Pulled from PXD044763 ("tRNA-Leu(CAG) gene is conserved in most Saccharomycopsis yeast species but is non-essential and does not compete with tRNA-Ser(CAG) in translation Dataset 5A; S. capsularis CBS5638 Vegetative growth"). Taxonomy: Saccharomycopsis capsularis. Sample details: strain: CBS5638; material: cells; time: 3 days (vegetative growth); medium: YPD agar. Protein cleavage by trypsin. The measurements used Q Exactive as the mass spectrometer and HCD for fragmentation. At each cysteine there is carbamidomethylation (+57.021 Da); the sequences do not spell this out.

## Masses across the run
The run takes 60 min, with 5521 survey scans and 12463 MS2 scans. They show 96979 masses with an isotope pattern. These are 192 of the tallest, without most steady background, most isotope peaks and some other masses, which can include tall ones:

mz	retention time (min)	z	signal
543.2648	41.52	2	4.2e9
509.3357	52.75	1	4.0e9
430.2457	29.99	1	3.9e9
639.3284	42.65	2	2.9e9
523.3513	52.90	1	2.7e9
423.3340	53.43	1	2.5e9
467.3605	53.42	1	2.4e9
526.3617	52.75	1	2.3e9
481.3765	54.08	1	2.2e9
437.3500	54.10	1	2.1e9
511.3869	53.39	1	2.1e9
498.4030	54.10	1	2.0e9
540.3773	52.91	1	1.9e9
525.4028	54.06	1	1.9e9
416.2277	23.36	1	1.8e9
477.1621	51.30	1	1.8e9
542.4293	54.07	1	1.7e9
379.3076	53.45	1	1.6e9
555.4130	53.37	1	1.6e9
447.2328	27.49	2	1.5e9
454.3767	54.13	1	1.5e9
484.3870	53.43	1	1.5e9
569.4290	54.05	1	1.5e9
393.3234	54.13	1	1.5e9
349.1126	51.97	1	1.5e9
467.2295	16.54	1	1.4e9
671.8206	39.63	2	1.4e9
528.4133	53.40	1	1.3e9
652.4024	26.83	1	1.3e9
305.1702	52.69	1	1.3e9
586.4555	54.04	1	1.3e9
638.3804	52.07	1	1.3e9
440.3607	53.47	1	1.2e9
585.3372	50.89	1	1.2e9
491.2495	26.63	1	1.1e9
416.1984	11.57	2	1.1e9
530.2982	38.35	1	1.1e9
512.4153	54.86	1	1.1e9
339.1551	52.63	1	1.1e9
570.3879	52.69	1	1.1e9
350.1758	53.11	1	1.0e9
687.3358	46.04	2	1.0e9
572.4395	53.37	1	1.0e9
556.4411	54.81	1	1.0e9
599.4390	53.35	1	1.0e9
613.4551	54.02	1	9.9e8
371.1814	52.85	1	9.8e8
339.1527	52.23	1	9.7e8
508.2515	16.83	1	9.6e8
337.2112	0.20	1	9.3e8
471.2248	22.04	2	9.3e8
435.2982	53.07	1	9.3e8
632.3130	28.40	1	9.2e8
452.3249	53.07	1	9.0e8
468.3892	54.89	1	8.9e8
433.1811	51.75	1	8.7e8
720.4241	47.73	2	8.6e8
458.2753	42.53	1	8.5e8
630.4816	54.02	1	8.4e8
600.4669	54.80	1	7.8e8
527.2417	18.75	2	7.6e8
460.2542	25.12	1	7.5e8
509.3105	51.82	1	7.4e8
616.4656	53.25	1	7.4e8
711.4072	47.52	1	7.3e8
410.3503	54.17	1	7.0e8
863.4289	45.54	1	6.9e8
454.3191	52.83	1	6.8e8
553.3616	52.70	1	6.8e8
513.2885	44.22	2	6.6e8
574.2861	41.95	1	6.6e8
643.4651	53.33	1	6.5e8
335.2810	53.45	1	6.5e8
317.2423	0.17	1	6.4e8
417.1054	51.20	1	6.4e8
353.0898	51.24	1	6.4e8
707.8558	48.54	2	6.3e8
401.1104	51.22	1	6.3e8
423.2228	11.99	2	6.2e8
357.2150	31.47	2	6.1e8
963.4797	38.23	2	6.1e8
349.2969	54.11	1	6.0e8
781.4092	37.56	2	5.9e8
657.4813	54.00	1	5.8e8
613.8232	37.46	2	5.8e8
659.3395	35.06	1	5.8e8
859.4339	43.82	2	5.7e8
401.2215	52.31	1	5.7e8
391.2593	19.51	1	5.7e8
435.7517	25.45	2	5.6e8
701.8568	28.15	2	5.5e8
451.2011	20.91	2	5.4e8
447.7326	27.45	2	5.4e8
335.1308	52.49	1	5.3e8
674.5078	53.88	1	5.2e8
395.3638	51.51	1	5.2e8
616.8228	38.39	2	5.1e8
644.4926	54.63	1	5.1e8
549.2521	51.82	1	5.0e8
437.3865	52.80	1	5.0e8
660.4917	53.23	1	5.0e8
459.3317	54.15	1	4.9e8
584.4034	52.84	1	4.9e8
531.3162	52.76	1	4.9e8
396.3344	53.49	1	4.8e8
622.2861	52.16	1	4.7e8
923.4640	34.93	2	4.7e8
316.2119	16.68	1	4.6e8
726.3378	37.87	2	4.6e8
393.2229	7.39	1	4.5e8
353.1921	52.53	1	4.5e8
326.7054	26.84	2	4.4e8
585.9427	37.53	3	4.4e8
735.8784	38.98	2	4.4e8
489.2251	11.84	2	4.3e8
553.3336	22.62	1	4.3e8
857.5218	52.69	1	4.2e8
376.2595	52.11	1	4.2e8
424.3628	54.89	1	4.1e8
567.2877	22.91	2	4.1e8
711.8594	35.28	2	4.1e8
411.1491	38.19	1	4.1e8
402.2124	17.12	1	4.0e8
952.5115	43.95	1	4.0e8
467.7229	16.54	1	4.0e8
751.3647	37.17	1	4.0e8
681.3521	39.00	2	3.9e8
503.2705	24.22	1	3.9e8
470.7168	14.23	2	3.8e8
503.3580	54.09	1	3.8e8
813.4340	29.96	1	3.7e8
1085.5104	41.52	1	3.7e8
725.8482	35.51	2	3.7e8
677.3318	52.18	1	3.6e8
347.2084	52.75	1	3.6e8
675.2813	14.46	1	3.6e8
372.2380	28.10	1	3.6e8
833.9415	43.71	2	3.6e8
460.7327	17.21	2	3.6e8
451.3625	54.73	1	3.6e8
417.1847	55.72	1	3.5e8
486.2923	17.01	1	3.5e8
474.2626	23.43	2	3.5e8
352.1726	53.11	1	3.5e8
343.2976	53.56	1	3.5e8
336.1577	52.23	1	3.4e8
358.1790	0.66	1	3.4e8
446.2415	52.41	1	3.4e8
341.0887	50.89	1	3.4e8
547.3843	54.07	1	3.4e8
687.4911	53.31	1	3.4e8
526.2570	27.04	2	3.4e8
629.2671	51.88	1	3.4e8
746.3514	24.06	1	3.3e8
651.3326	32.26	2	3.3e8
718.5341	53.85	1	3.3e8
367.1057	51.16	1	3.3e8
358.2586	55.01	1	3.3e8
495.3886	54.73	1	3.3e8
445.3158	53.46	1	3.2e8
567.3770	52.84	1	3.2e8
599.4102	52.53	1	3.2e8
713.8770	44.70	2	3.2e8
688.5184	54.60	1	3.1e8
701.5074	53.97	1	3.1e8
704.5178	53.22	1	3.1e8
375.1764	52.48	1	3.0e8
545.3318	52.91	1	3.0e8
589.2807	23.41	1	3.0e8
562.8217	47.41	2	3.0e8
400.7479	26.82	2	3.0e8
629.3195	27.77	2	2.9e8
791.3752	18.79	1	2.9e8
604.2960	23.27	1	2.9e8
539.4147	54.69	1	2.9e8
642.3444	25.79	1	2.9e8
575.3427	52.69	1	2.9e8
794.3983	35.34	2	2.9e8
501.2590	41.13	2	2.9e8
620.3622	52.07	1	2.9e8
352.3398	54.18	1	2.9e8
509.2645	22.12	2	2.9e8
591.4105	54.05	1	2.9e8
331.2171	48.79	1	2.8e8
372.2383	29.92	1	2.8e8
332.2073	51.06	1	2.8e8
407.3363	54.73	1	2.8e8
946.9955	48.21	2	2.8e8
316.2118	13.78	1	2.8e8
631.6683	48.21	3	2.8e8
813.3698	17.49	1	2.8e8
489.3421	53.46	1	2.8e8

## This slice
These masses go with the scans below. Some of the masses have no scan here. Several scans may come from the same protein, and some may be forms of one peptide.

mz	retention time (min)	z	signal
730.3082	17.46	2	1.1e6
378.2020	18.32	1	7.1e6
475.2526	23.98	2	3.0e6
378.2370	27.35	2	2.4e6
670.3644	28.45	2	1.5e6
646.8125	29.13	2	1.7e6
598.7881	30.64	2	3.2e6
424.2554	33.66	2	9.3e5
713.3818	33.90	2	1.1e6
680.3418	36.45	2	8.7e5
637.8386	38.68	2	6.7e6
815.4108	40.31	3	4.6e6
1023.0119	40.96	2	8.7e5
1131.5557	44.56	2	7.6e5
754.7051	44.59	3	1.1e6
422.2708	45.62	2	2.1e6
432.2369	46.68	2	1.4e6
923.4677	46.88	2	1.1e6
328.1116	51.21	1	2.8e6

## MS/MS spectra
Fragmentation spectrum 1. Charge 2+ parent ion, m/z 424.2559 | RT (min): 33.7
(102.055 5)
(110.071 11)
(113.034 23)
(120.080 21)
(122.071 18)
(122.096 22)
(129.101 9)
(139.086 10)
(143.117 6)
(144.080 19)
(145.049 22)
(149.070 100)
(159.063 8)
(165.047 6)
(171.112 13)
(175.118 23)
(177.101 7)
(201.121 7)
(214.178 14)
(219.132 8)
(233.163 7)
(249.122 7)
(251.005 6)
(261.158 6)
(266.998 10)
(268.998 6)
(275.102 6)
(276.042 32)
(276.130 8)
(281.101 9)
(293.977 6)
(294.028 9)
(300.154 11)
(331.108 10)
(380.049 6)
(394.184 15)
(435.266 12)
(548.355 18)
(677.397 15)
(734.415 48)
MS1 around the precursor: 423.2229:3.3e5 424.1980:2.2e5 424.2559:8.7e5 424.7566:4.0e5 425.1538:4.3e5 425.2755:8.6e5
Top candidate: IGEIFIR - 98%
From: Sm protein F (DASC09_010660, A0AAV5QG99, Saccharomycopsis crataegensis)
Fragment ions:
734.415	y(6)
175.118	y(1)
120.080	Imm-F
548.355	y(4)
677.397	y(5)
171.112	b(2)
435.266	y(3)
300.154	b(3)
143.117	a(2)
102.055	Imm-E

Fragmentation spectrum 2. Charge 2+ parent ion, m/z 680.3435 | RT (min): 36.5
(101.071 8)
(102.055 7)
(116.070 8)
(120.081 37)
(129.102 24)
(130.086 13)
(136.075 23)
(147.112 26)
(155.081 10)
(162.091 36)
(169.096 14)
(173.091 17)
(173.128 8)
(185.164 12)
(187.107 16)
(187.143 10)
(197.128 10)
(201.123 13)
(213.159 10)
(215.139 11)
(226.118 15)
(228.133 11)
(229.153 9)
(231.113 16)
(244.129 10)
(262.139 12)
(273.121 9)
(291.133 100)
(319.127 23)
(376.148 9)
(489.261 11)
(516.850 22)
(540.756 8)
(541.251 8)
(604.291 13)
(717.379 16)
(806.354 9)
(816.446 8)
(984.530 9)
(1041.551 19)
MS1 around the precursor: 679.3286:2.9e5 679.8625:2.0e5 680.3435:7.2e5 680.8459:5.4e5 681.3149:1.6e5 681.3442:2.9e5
Top candidate: [Delta:H(2)C(2)]-EYGPAVINVEDK - 90%
From: GMP synthase [glutamine-hydrolyzing] (DASC09_029500, A0AAV5QM50, Saccharomycopsis crataegensis)
Fragment ions:
291.133	a(2)
147.112	y(1)
129.102	y(1)-H2O
319.127	b(2)
136.075	Imm-Y
1041.551	y(10)
717.379	y(6)
226.118	int GPA
169.096	int PA
130.086	y(1)-NH3
604.291	y(5)
262.139	y(2)
185.164	int VI-CO
228.133	int IN
155.081	int GP
244.129	y(2)-H2O
213.159	int VI
984.530	y(9)
376.148	b(3)
816.446	y(7)
102.055	Imm-E

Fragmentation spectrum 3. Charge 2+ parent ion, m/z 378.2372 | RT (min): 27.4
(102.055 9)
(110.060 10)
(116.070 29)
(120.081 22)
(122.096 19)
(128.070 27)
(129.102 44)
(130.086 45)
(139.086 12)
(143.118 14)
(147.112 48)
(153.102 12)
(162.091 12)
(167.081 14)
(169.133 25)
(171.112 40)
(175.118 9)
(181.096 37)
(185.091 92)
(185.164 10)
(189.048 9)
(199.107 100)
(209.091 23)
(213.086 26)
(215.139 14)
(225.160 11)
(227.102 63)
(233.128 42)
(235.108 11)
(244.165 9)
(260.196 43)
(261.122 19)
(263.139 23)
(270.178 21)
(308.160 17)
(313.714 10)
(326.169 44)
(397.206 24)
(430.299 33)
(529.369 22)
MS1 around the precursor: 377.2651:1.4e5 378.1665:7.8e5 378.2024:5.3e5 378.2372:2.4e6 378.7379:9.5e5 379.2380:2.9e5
Top candidate: [Delta:H(2)C(2)]-EAVAVLK - 85%
From: L2 (DASC09_023710, A0AAV5QK44, Saccharomycopsis crataegensis)
Fragment ions:
199.107	a(2)
227.102	b(2)
147.112	y(1)
130.086	y(1)-NH3
129.102	y(1)-H2O
326.169	b(3)
260.196	y(2)
171.112	int AV
430.299	y(4)
128.070	a(1)
397.206	b(4)
209.091	b(2)-H2O
529.369	y(5)
270.178	int VAV
308.160	b(3)-H2O
143.118	int AV-CO
102.055	Imm-E

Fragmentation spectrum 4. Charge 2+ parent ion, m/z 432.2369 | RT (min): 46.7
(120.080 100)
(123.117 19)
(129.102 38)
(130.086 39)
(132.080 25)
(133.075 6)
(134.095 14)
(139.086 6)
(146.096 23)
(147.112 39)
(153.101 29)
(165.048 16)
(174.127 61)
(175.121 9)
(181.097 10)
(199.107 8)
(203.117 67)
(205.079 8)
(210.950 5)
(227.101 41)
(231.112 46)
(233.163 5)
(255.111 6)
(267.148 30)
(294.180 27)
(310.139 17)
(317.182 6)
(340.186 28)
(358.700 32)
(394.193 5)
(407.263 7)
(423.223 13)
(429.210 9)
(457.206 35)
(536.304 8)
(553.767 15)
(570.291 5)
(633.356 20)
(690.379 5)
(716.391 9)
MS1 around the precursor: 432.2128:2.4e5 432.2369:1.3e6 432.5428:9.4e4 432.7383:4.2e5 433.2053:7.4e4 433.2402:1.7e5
Top candidate: [Delta:H(2)C(2)]-FGPELFK - 75%
From: phosphoglycerate mutase (2,3-diphosphoglycerate-dependent) (DASC09_027150, A0AAV5QM16, Saccharomycopsis crataegensis), if the peptide is right
Fragment ions:
120.080	Imm-F
203.117	a(2)
231.112	b(2)
227.101	int PE
147.112	y(1)
130.086	y(1)-NH3
129.102	y(1)-H2O
457.206	b(4)
340.186	int PEL
294.180	y(2)
146.096	a(1)
633.356	y(5)
429.210	a(4)
536.304	y(4)
199.107	int PE-CO
407.263	y(3)
317.182	y(5)++
570.291	b(5)
690.379	y(6)

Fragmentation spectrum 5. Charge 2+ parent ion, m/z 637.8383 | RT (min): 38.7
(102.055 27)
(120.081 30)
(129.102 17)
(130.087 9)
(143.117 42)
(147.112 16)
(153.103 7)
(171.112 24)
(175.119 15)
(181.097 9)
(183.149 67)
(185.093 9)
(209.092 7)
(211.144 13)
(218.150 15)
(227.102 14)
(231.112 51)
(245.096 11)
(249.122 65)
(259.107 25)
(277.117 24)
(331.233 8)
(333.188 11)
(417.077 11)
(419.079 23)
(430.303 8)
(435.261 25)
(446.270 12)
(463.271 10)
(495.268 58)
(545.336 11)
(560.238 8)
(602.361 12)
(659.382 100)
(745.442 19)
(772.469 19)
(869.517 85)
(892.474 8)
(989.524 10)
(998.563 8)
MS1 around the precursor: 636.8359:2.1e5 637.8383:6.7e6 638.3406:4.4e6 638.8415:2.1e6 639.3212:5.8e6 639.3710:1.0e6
Top candidate: GIDPM[Oxidation]SLDVLAK - 99%
From: T-complex protein 1 subunit zeta (DASC09_010120, A0AAV5QG01, Saccharomycopsis crataegensis)
Fragment ions:
495.268	y(9)++
143.117	a(2)
171.112	b(2)
745.442	y(7)
129.102	y(1)-H2O
147.112	y(1)
218.150	y(2)
545.336	y(5)
989.524	y(9)
463.271	y(9)-CH4SO++
130.087	y(1)-NH3
560.238	int PM[Oxidation]SLD
430.303	y(4)
892.474	y(8)
331.233	y(3)
153.103	b(2)-H2O

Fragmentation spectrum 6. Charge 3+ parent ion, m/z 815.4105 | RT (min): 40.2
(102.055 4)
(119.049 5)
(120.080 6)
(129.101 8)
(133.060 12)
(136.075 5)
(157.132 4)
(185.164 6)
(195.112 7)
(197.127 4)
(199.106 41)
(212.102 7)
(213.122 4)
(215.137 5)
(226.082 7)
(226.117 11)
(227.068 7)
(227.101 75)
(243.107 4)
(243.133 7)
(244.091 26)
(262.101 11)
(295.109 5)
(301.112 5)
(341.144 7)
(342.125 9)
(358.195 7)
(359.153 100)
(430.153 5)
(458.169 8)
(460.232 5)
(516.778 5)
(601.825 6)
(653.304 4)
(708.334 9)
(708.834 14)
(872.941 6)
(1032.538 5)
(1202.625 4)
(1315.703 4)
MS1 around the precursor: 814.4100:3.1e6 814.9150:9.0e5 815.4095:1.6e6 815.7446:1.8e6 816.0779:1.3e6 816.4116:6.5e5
Top candidate: VDGKPAHDVIVAINEGEIEVPEN - 90%
From: L15 (DASC09_050750, A0AAV5QS56, Saccharomycopsis crataegensis)
Fragment ions:
359.153	y(3)
227.101	int PE
199.106	int PE-CO
244.091	y(2)-H2O
133.060	y(1)
262.101	y(2)
342.125	y(3)-NH3
341.144	y(3)-H2O
243.133	int EI
872.941	b(17)++
601.825	b(12)++
301.112	int NEG
516.778	b(10)++
430.153	int NEGE
1032.538	b(10)
215.137	int EI-CO
460.232	b(9)++
197.127	int VP
102.055	Imm-E

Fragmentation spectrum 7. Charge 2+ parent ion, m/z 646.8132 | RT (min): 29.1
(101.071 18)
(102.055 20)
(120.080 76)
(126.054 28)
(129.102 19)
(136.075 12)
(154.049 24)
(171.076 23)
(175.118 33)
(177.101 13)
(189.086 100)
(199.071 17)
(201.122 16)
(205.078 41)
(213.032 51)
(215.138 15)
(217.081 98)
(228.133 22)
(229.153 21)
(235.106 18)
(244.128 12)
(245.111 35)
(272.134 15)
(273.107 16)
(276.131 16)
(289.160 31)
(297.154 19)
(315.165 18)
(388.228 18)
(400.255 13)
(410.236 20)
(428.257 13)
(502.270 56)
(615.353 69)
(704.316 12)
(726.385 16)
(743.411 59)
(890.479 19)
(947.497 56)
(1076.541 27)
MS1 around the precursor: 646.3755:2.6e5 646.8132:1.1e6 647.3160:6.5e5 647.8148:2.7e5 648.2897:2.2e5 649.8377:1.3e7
Top candidate: SEEGFQLNVNR - 99%
From: 60S ribosomal protein L13 (DASC09_007020, A0AAV5QFH7, Saccharomycopsis crataegensis)
Fragment ions:
189.086	a(2)
217.081	b(2)
120.080	Imm-F
615.353	y(5)
743.411	y(6)
947.497	y(8)
502.270	y(4)
175.118	y(1)
289.160	y(2)
1076.541	y(9)
228.133	int LN
102.055	Imm-E
890.479	y(7)
101.071	Imm-Q
388.228	y(3)
199.071	b(2)-H2O
726.385	y(6)-NH3
276.131	int FQ
272.134	y(2)-NH3

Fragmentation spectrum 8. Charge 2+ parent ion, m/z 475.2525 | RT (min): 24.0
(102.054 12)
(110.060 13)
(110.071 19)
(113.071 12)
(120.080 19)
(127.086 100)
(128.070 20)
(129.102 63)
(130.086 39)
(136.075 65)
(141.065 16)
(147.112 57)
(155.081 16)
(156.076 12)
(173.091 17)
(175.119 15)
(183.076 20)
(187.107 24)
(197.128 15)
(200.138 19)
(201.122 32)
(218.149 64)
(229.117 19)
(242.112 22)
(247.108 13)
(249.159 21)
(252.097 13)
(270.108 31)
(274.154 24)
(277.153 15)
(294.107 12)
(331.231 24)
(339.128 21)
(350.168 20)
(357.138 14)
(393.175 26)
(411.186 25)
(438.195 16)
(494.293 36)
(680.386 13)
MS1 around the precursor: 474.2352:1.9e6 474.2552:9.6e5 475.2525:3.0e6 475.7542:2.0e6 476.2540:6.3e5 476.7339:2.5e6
Top candidate: [Delta:H(2)C(2)]-ENSVYLAK - 90%
From: 14-3-3 family protein (DASC09_063320, A0AAV5QVW4, Saccharomycopsis crataegensis)
Fragment ions:
136.075	Imm-Y
218.149	y(2)
129.102	y(1)-H2O
147.112	y(1)
130.086	y(1)-NH3
494.293	y(4)
201.122	y(2)-NH3
270.108	b(2)
331.231	y(3)
187.107	int SV
242.112	a(2)
339.128	b(3)-H2O
249.159	int YL-CO
350.168	int SVY
128.070	a(1)
200.138	y(2)-H2O
438.195	b(4)-H2O
277.153	int YL
357.138	b(3)
252.097	b(2)-H2O
680.386	y(6)
102.054	Imm-E

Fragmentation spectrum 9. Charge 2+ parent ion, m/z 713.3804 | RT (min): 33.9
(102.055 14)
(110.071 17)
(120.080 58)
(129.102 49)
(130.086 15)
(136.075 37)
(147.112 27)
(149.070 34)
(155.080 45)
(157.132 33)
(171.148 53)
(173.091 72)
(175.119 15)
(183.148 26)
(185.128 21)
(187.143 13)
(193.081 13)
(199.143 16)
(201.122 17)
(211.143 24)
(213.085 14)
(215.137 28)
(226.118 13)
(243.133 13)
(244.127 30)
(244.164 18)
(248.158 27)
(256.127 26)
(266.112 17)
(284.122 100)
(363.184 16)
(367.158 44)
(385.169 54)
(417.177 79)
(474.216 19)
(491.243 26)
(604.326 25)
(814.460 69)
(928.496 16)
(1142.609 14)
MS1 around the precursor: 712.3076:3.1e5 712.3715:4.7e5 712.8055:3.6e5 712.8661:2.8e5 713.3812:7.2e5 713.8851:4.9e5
Top candidate: [Delta:H(2)C(2)]-EQTLNPIIQDTK - 85%
From: Inorganic pyrophosphatase (DASC09_063420, A0AAV5QVN7, Saccharomycopsis crataegensis)
Fragment ions:
284.122	b(2)
814.460	y(7)
385.169	b(3)
129.102	y(1)-H2O
367.158	b(3)-H2O
147.112	y(1)
248.158	y(2)
491.243	y(4)
256.127	a(2)
604.326	y(5)
474.216	y(4)-NH3
266.112	b(2)-H2O
363.184	y(3)
928.496	y(8)
130.086	y(1)-NH3
102.055	Imm-E

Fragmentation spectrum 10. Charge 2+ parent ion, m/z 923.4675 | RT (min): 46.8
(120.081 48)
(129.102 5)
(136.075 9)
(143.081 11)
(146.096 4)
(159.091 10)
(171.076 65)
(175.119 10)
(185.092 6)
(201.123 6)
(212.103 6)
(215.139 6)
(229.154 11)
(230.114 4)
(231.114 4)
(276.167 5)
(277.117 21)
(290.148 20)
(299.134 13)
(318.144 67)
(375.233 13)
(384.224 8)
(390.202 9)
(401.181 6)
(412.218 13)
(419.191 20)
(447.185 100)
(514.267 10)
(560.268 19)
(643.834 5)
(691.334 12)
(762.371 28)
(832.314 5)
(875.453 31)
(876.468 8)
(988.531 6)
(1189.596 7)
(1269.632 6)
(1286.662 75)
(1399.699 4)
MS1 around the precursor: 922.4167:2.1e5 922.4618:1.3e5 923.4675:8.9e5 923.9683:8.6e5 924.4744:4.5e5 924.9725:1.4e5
Top candidate: [Delta:H(2)C(2)]-SGFELPANIISNSDVTR - 90%
From: L2 (DASC09_023710, A0AAV5QK44, Saccharomycopsis crataegensis)
Fragment ions:
447.185	b(4)
1286.662	y(12)
318.144	b(3)
171.076	b(2)
120.081	Imm-F
277.117	int FE
419.191	a(4)
290.148	a(3)
560.268	b(5)
375.233	y(3)
691.334	y(6)
143.081	a(2)
175.119	y(1)
390.202	int FEL
1269.632	b(12)
201.123	int IS
643.834	y(12)++
276.167	y(2)

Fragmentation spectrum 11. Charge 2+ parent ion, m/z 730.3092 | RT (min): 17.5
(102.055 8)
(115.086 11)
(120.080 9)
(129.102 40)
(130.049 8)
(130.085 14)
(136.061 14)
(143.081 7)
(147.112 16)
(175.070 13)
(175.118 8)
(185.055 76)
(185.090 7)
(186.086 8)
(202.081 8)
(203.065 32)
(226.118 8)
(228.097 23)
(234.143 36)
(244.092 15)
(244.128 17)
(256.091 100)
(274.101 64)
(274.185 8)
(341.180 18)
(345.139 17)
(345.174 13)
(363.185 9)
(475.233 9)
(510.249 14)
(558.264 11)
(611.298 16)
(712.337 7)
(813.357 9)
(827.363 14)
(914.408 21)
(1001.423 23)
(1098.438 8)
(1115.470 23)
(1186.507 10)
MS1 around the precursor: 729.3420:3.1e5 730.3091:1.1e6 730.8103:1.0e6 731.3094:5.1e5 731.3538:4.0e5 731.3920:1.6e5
Top candidate: not identified

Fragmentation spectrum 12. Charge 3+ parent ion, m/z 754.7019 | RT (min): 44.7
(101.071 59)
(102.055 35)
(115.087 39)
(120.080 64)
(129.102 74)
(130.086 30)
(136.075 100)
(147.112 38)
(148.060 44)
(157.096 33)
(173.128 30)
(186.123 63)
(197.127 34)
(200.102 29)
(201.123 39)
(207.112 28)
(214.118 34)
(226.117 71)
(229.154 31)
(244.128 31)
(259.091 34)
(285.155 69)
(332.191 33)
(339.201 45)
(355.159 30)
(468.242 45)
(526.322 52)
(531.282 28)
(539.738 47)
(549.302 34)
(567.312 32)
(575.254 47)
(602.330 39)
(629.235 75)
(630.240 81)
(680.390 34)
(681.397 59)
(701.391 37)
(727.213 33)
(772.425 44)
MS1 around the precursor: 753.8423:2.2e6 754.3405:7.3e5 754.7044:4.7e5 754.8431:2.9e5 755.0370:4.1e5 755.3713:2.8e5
Top candidate: EPYYLDPEAAAAGAAAVAAQGQK - 90%
From: phosphoglycerate mutase (2,3-diphosphoglycerate-dependent) (DASC09_027150, A0AAV5QM16, Saccharomycopsis crataegensis)
Fragment ions:
136.075	Imm-Y
129.102	y(1)-H2O
285.155	int AAAA
101.071	Imm-Q
772.425	y(8)
602.330	y(6)
147.112	y(1)
701.391	y(7)
102.055	a(1)
214.118	int AAA
332.191	y(3)
130.086	y(1)-NH3
200.102	int AAG
531.282	y(5)

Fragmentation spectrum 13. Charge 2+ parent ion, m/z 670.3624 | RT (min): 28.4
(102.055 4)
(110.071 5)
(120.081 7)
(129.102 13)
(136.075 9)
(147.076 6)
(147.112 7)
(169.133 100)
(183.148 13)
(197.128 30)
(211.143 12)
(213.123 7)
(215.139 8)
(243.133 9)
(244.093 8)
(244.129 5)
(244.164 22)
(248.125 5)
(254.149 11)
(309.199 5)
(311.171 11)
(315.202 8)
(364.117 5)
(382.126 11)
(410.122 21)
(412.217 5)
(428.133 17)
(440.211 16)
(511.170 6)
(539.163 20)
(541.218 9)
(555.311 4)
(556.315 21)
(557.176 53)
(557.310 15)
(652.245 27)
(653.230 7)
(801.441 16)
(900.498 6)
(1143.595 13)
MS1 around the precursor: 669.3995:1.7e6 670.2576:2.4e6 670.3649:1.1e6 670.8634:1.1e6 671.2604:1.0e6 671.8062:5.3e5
Top candidate: [Delta:H(2)C(2)]-AVGGEVGASSALAPK - 85%
From: L15 (DASC09_050750, A0AAV5QS56, Saccharomycopsis crataegensis)
Fragment ions:
169.133	a(2)
197.128	b(2)
244.164	y(2)
440.211	b(5)
801.441	y(9)
129.102	y(1)-H2O
1143.595	y(13)
311.171	b(4)
254.149	b(3)
244.093	int GGE
315.202	y(3)
147.112	y(1)
412.217	a(5)
102.055	Imm-E

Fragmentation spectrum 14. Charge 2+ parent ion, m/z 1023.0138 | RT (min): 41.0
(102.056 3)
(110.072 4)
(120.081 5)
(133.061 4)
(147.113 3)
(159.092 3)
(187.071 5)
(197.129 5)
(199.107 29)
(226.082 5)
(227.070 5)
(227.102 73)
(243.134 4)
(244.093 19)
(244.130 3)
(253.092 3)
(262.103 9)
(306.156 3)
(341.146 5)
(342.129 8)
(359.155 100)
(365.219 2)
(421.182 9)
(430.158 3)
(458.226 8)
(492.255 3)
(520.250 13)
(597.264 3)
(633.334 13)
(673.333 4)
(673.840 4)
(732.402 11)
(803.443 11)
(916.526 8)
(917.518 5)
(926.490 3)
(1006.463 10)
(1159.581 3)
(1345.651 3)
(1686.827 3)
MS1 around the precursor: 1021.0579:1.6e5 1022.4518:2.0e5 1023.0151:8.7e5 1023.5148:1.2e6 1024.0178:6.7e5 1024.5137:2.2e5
Relative to scan 6, this peptide measures about 399.20 Da lighter. Recurring here: scan 6's y(1), y(2) and y(3). Shifted by that mass, divided by the ion's charge: scan 6's b(10) to 633.334 (b(6) here), b(17)++ to 673.333 (b(13)++ here).
Top candidate: PAHDVIVAINEGEIEVPEN - 99%
From: L15 (DASC09_050750, A0AAV5QS56, Saccharomycopsis crataegensis)
Fragment ions:
359.155	y(3)
227.102	int PE
199.107	int PE-CO
244.093	y(2)-H2O
520.250	b(5)
633.334	b(6)
803.443	b(8)
732.402	b(7)
421.182	b(4)
262.103	y(2)
458.226	y(4)
916.526	b(9)
342.129	y(3)-NH3
341.146	y(3)-H2O
187.071	int EG
197.129	int VP
243.134	int EI
673.840	b(13)++ isotope
110.072	Imm-H
673.333	b(13)++
133.061	y(1)
306.156	b(3)
1345.651	b(13)
102.056	Imm-E
430.158	int NEGE
492.255	a(5)
253.092	int HD

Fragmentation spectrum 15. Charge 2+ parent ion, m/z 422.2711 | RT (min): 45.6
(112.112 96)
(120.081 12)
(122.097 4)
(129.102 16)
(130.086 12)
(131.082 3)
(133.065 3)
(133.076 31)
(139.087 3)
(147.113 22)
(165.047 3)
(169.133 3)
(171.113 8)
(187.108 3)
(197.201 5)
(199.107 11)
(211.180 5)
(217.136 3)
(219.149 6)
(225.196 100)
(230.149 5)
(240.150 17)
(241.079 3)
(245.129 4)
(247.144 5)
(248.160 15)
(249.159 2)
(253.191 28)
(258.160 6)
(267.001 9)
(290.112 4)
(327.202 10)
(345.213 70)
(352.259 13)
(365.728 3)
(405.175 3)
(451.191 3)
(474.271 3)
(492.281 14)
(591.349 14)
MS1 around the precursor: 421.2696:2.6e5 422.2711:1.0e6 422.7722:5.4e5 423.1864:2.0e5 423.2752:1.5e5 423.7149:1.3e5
Top candidate: [Delta:H(2)C(2)]-LIVFPTK - 85%
From: 60S ribosomal protein L13 (DASC09_007020, A0AAV5QFH7, Saccharomycopsis crataegensis)
Fragment ions:
225.196	a(2)
112.112	a(1)
345.213	y(3)
253.191	b(2)
147.113	y(1)
129.102	y(1)-H2O
248.160	y(2)
492.281	y(4)
591.349	y(5)
352.259	b(3)
120.081	Imm-F
130.086	y(1)-NH3
199.107	int PT
327.202	y(3)-H2O
171.113	int PT-CO
219.149	int VF-CO
230.149	y(2)-H2O
247.144	int VF
245.129	int FP
217.136	int FP-CO
474.271	y(4)-H2O

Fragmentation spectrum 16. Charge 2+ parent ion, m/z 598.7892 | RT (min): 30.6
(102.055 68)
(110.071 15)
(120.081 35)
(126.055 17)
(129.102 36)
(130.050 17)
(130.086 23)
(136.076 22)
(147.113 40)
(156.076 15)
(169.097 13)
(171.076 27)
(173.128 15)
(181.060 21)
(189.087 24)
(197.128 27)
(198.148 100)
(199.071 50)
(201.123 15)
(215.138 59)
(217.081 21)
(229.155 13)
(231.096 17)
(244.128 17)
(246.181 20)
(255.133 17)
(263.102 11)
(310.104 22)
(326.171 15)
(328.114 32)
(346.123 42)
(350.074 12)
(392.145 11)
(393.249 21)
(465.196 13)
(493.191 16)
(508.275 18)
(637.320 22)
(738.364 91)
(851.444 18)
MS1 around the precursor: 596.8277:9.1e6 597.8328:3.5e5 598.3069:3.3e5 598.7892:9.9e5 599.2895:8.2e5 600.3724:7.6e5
Top candidate: ESEITEDFVK - 99%
From: HotDog ACOT-type domain-containing protein (DASC09_026820, A0AAV5QL57, Saccharomycopsis crataegensis)
Fragment ions:
738.364	y(6)
102.055	a(1)
215.138	int IT
199.071	b(2)-H2O
346.123	b(3)
147.113	y(1)
129.102	y(1)-H2O
120.081	Imm-F
328.114	b(3)-H2O
197.128	int IT-H2O
189.087	a(2)
130.086	y(1)-NH3
637.320	y(5)
393.249	y(3)
217.081	b(2)
246.181	y(2)
508.275	y(4)
851.444	y(7)
231.096	int TE
493.191	int TEDF
229.155	y(2)-NH3
392.145	int EDF
263.102	int DF

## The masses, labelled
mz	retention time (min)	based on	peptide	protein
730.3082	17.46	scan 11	unlabelled	-
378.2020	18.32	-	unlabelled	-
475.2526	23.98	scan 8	[Delta:H(2)C(2)]-ENSVYLAK	14-3-3 family protein (A0AAV5QVW4)
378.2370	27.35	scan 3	[Delta:H(2)C(2)]-EAVAVLK	L2 (A0AAV5QK44)
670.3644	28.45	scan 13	[Delta:H(2)C(2)]-AVGGEVGASSALAPK	L15 (A0AAV5QS56)
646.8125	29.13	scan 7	SEEGFQLNVNR	60S ribosomal protein L13 (A0AAV5QFH7)
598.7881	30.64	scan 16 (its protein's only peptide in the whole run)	ESEITEDFVK	HotDog ACOT-type domain-containing protein (A0AAV5QL57) (rests on one peptide)
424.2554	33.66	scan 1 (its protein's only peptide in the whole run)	IGEIFIR	Sm protein F (A0AAV5QG99) (rests on one peptide)
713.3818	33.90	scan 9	[Delta:H(2)C(2)]-EQTLNPIIQDTK	Inorganic pyrophosphatase (A0AAV5QVN7)
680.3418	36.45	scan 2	[Delta:H(2)C(2)]-EYGPAVINVEDK	GMP synthase [glutamine-hydrolyzing] (A0AAV5QM50)
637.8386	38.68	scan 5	GIDPM[Oxidation]SLDVLAK	T-complex protein 1 subunit zeta (A0AAV5QG01)
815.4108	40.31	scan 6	VDGKPAHDVIVAINEGEIEVPEN	L15 (A0AAV5QS56)
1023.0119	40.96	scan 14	PAHDVIVAINEGEIEVPEN	L15 (A0AAV5QS56)
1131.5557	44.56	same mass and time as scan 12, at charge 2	EPYYLDPEAAAAGAAAVAAQGQK	phosphoglycerate mutase (2,3-diphosphoglycerate-dependent) (A0AAV5QM16)
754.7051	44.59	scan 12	EPYYLDPEAAAAGAAAVAAQGQK	phosphoglycerate mutase (2,3-diphosphoglycerate-dependent) (A0AAV5QM16)
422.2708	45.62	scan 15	[Delta:H(2)C(2)]-LIVFPTK	60S ribosomal protein L13 (A0AAV5QFH7)
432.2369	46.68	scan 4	[Delta:H(2)C(2)]-FGPELFK (uncertain)	phosphoglycerate mutase (2,3-diphosphoglycerate-dependent) (A0AAV5QM16), if the peptide is right
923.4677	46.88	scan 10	[Delta:H(2)C(2)]-SGFELPANIISNSDVTR	L2 (A0AAV5QK44)
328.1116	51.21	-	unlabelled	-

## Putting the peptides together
- Scans 3 and 10: 2 peptides of L2 (DASC09_023710, A0AAV5QK44, Saccharomycopsis crataegensis). These scans cover residues 165-171 and 267-283 of its 332 residues.
- Scans 6, 13 and 14: 3 peptides of L15 (DASC09_050750, A0AAV5QS56, Saccharomycopsis crataegensis). These scans cover residues 17-31 and 143-165 of its 165 residues.
- Scans 7 and 15: 2 peptides of 60S ribosomal protein L13 (DASC09_007020, A0AAV5QFH7, Saccharomycopsis crataegensis). These scans cover residues 105-115 and 123-129 of its 201 residues.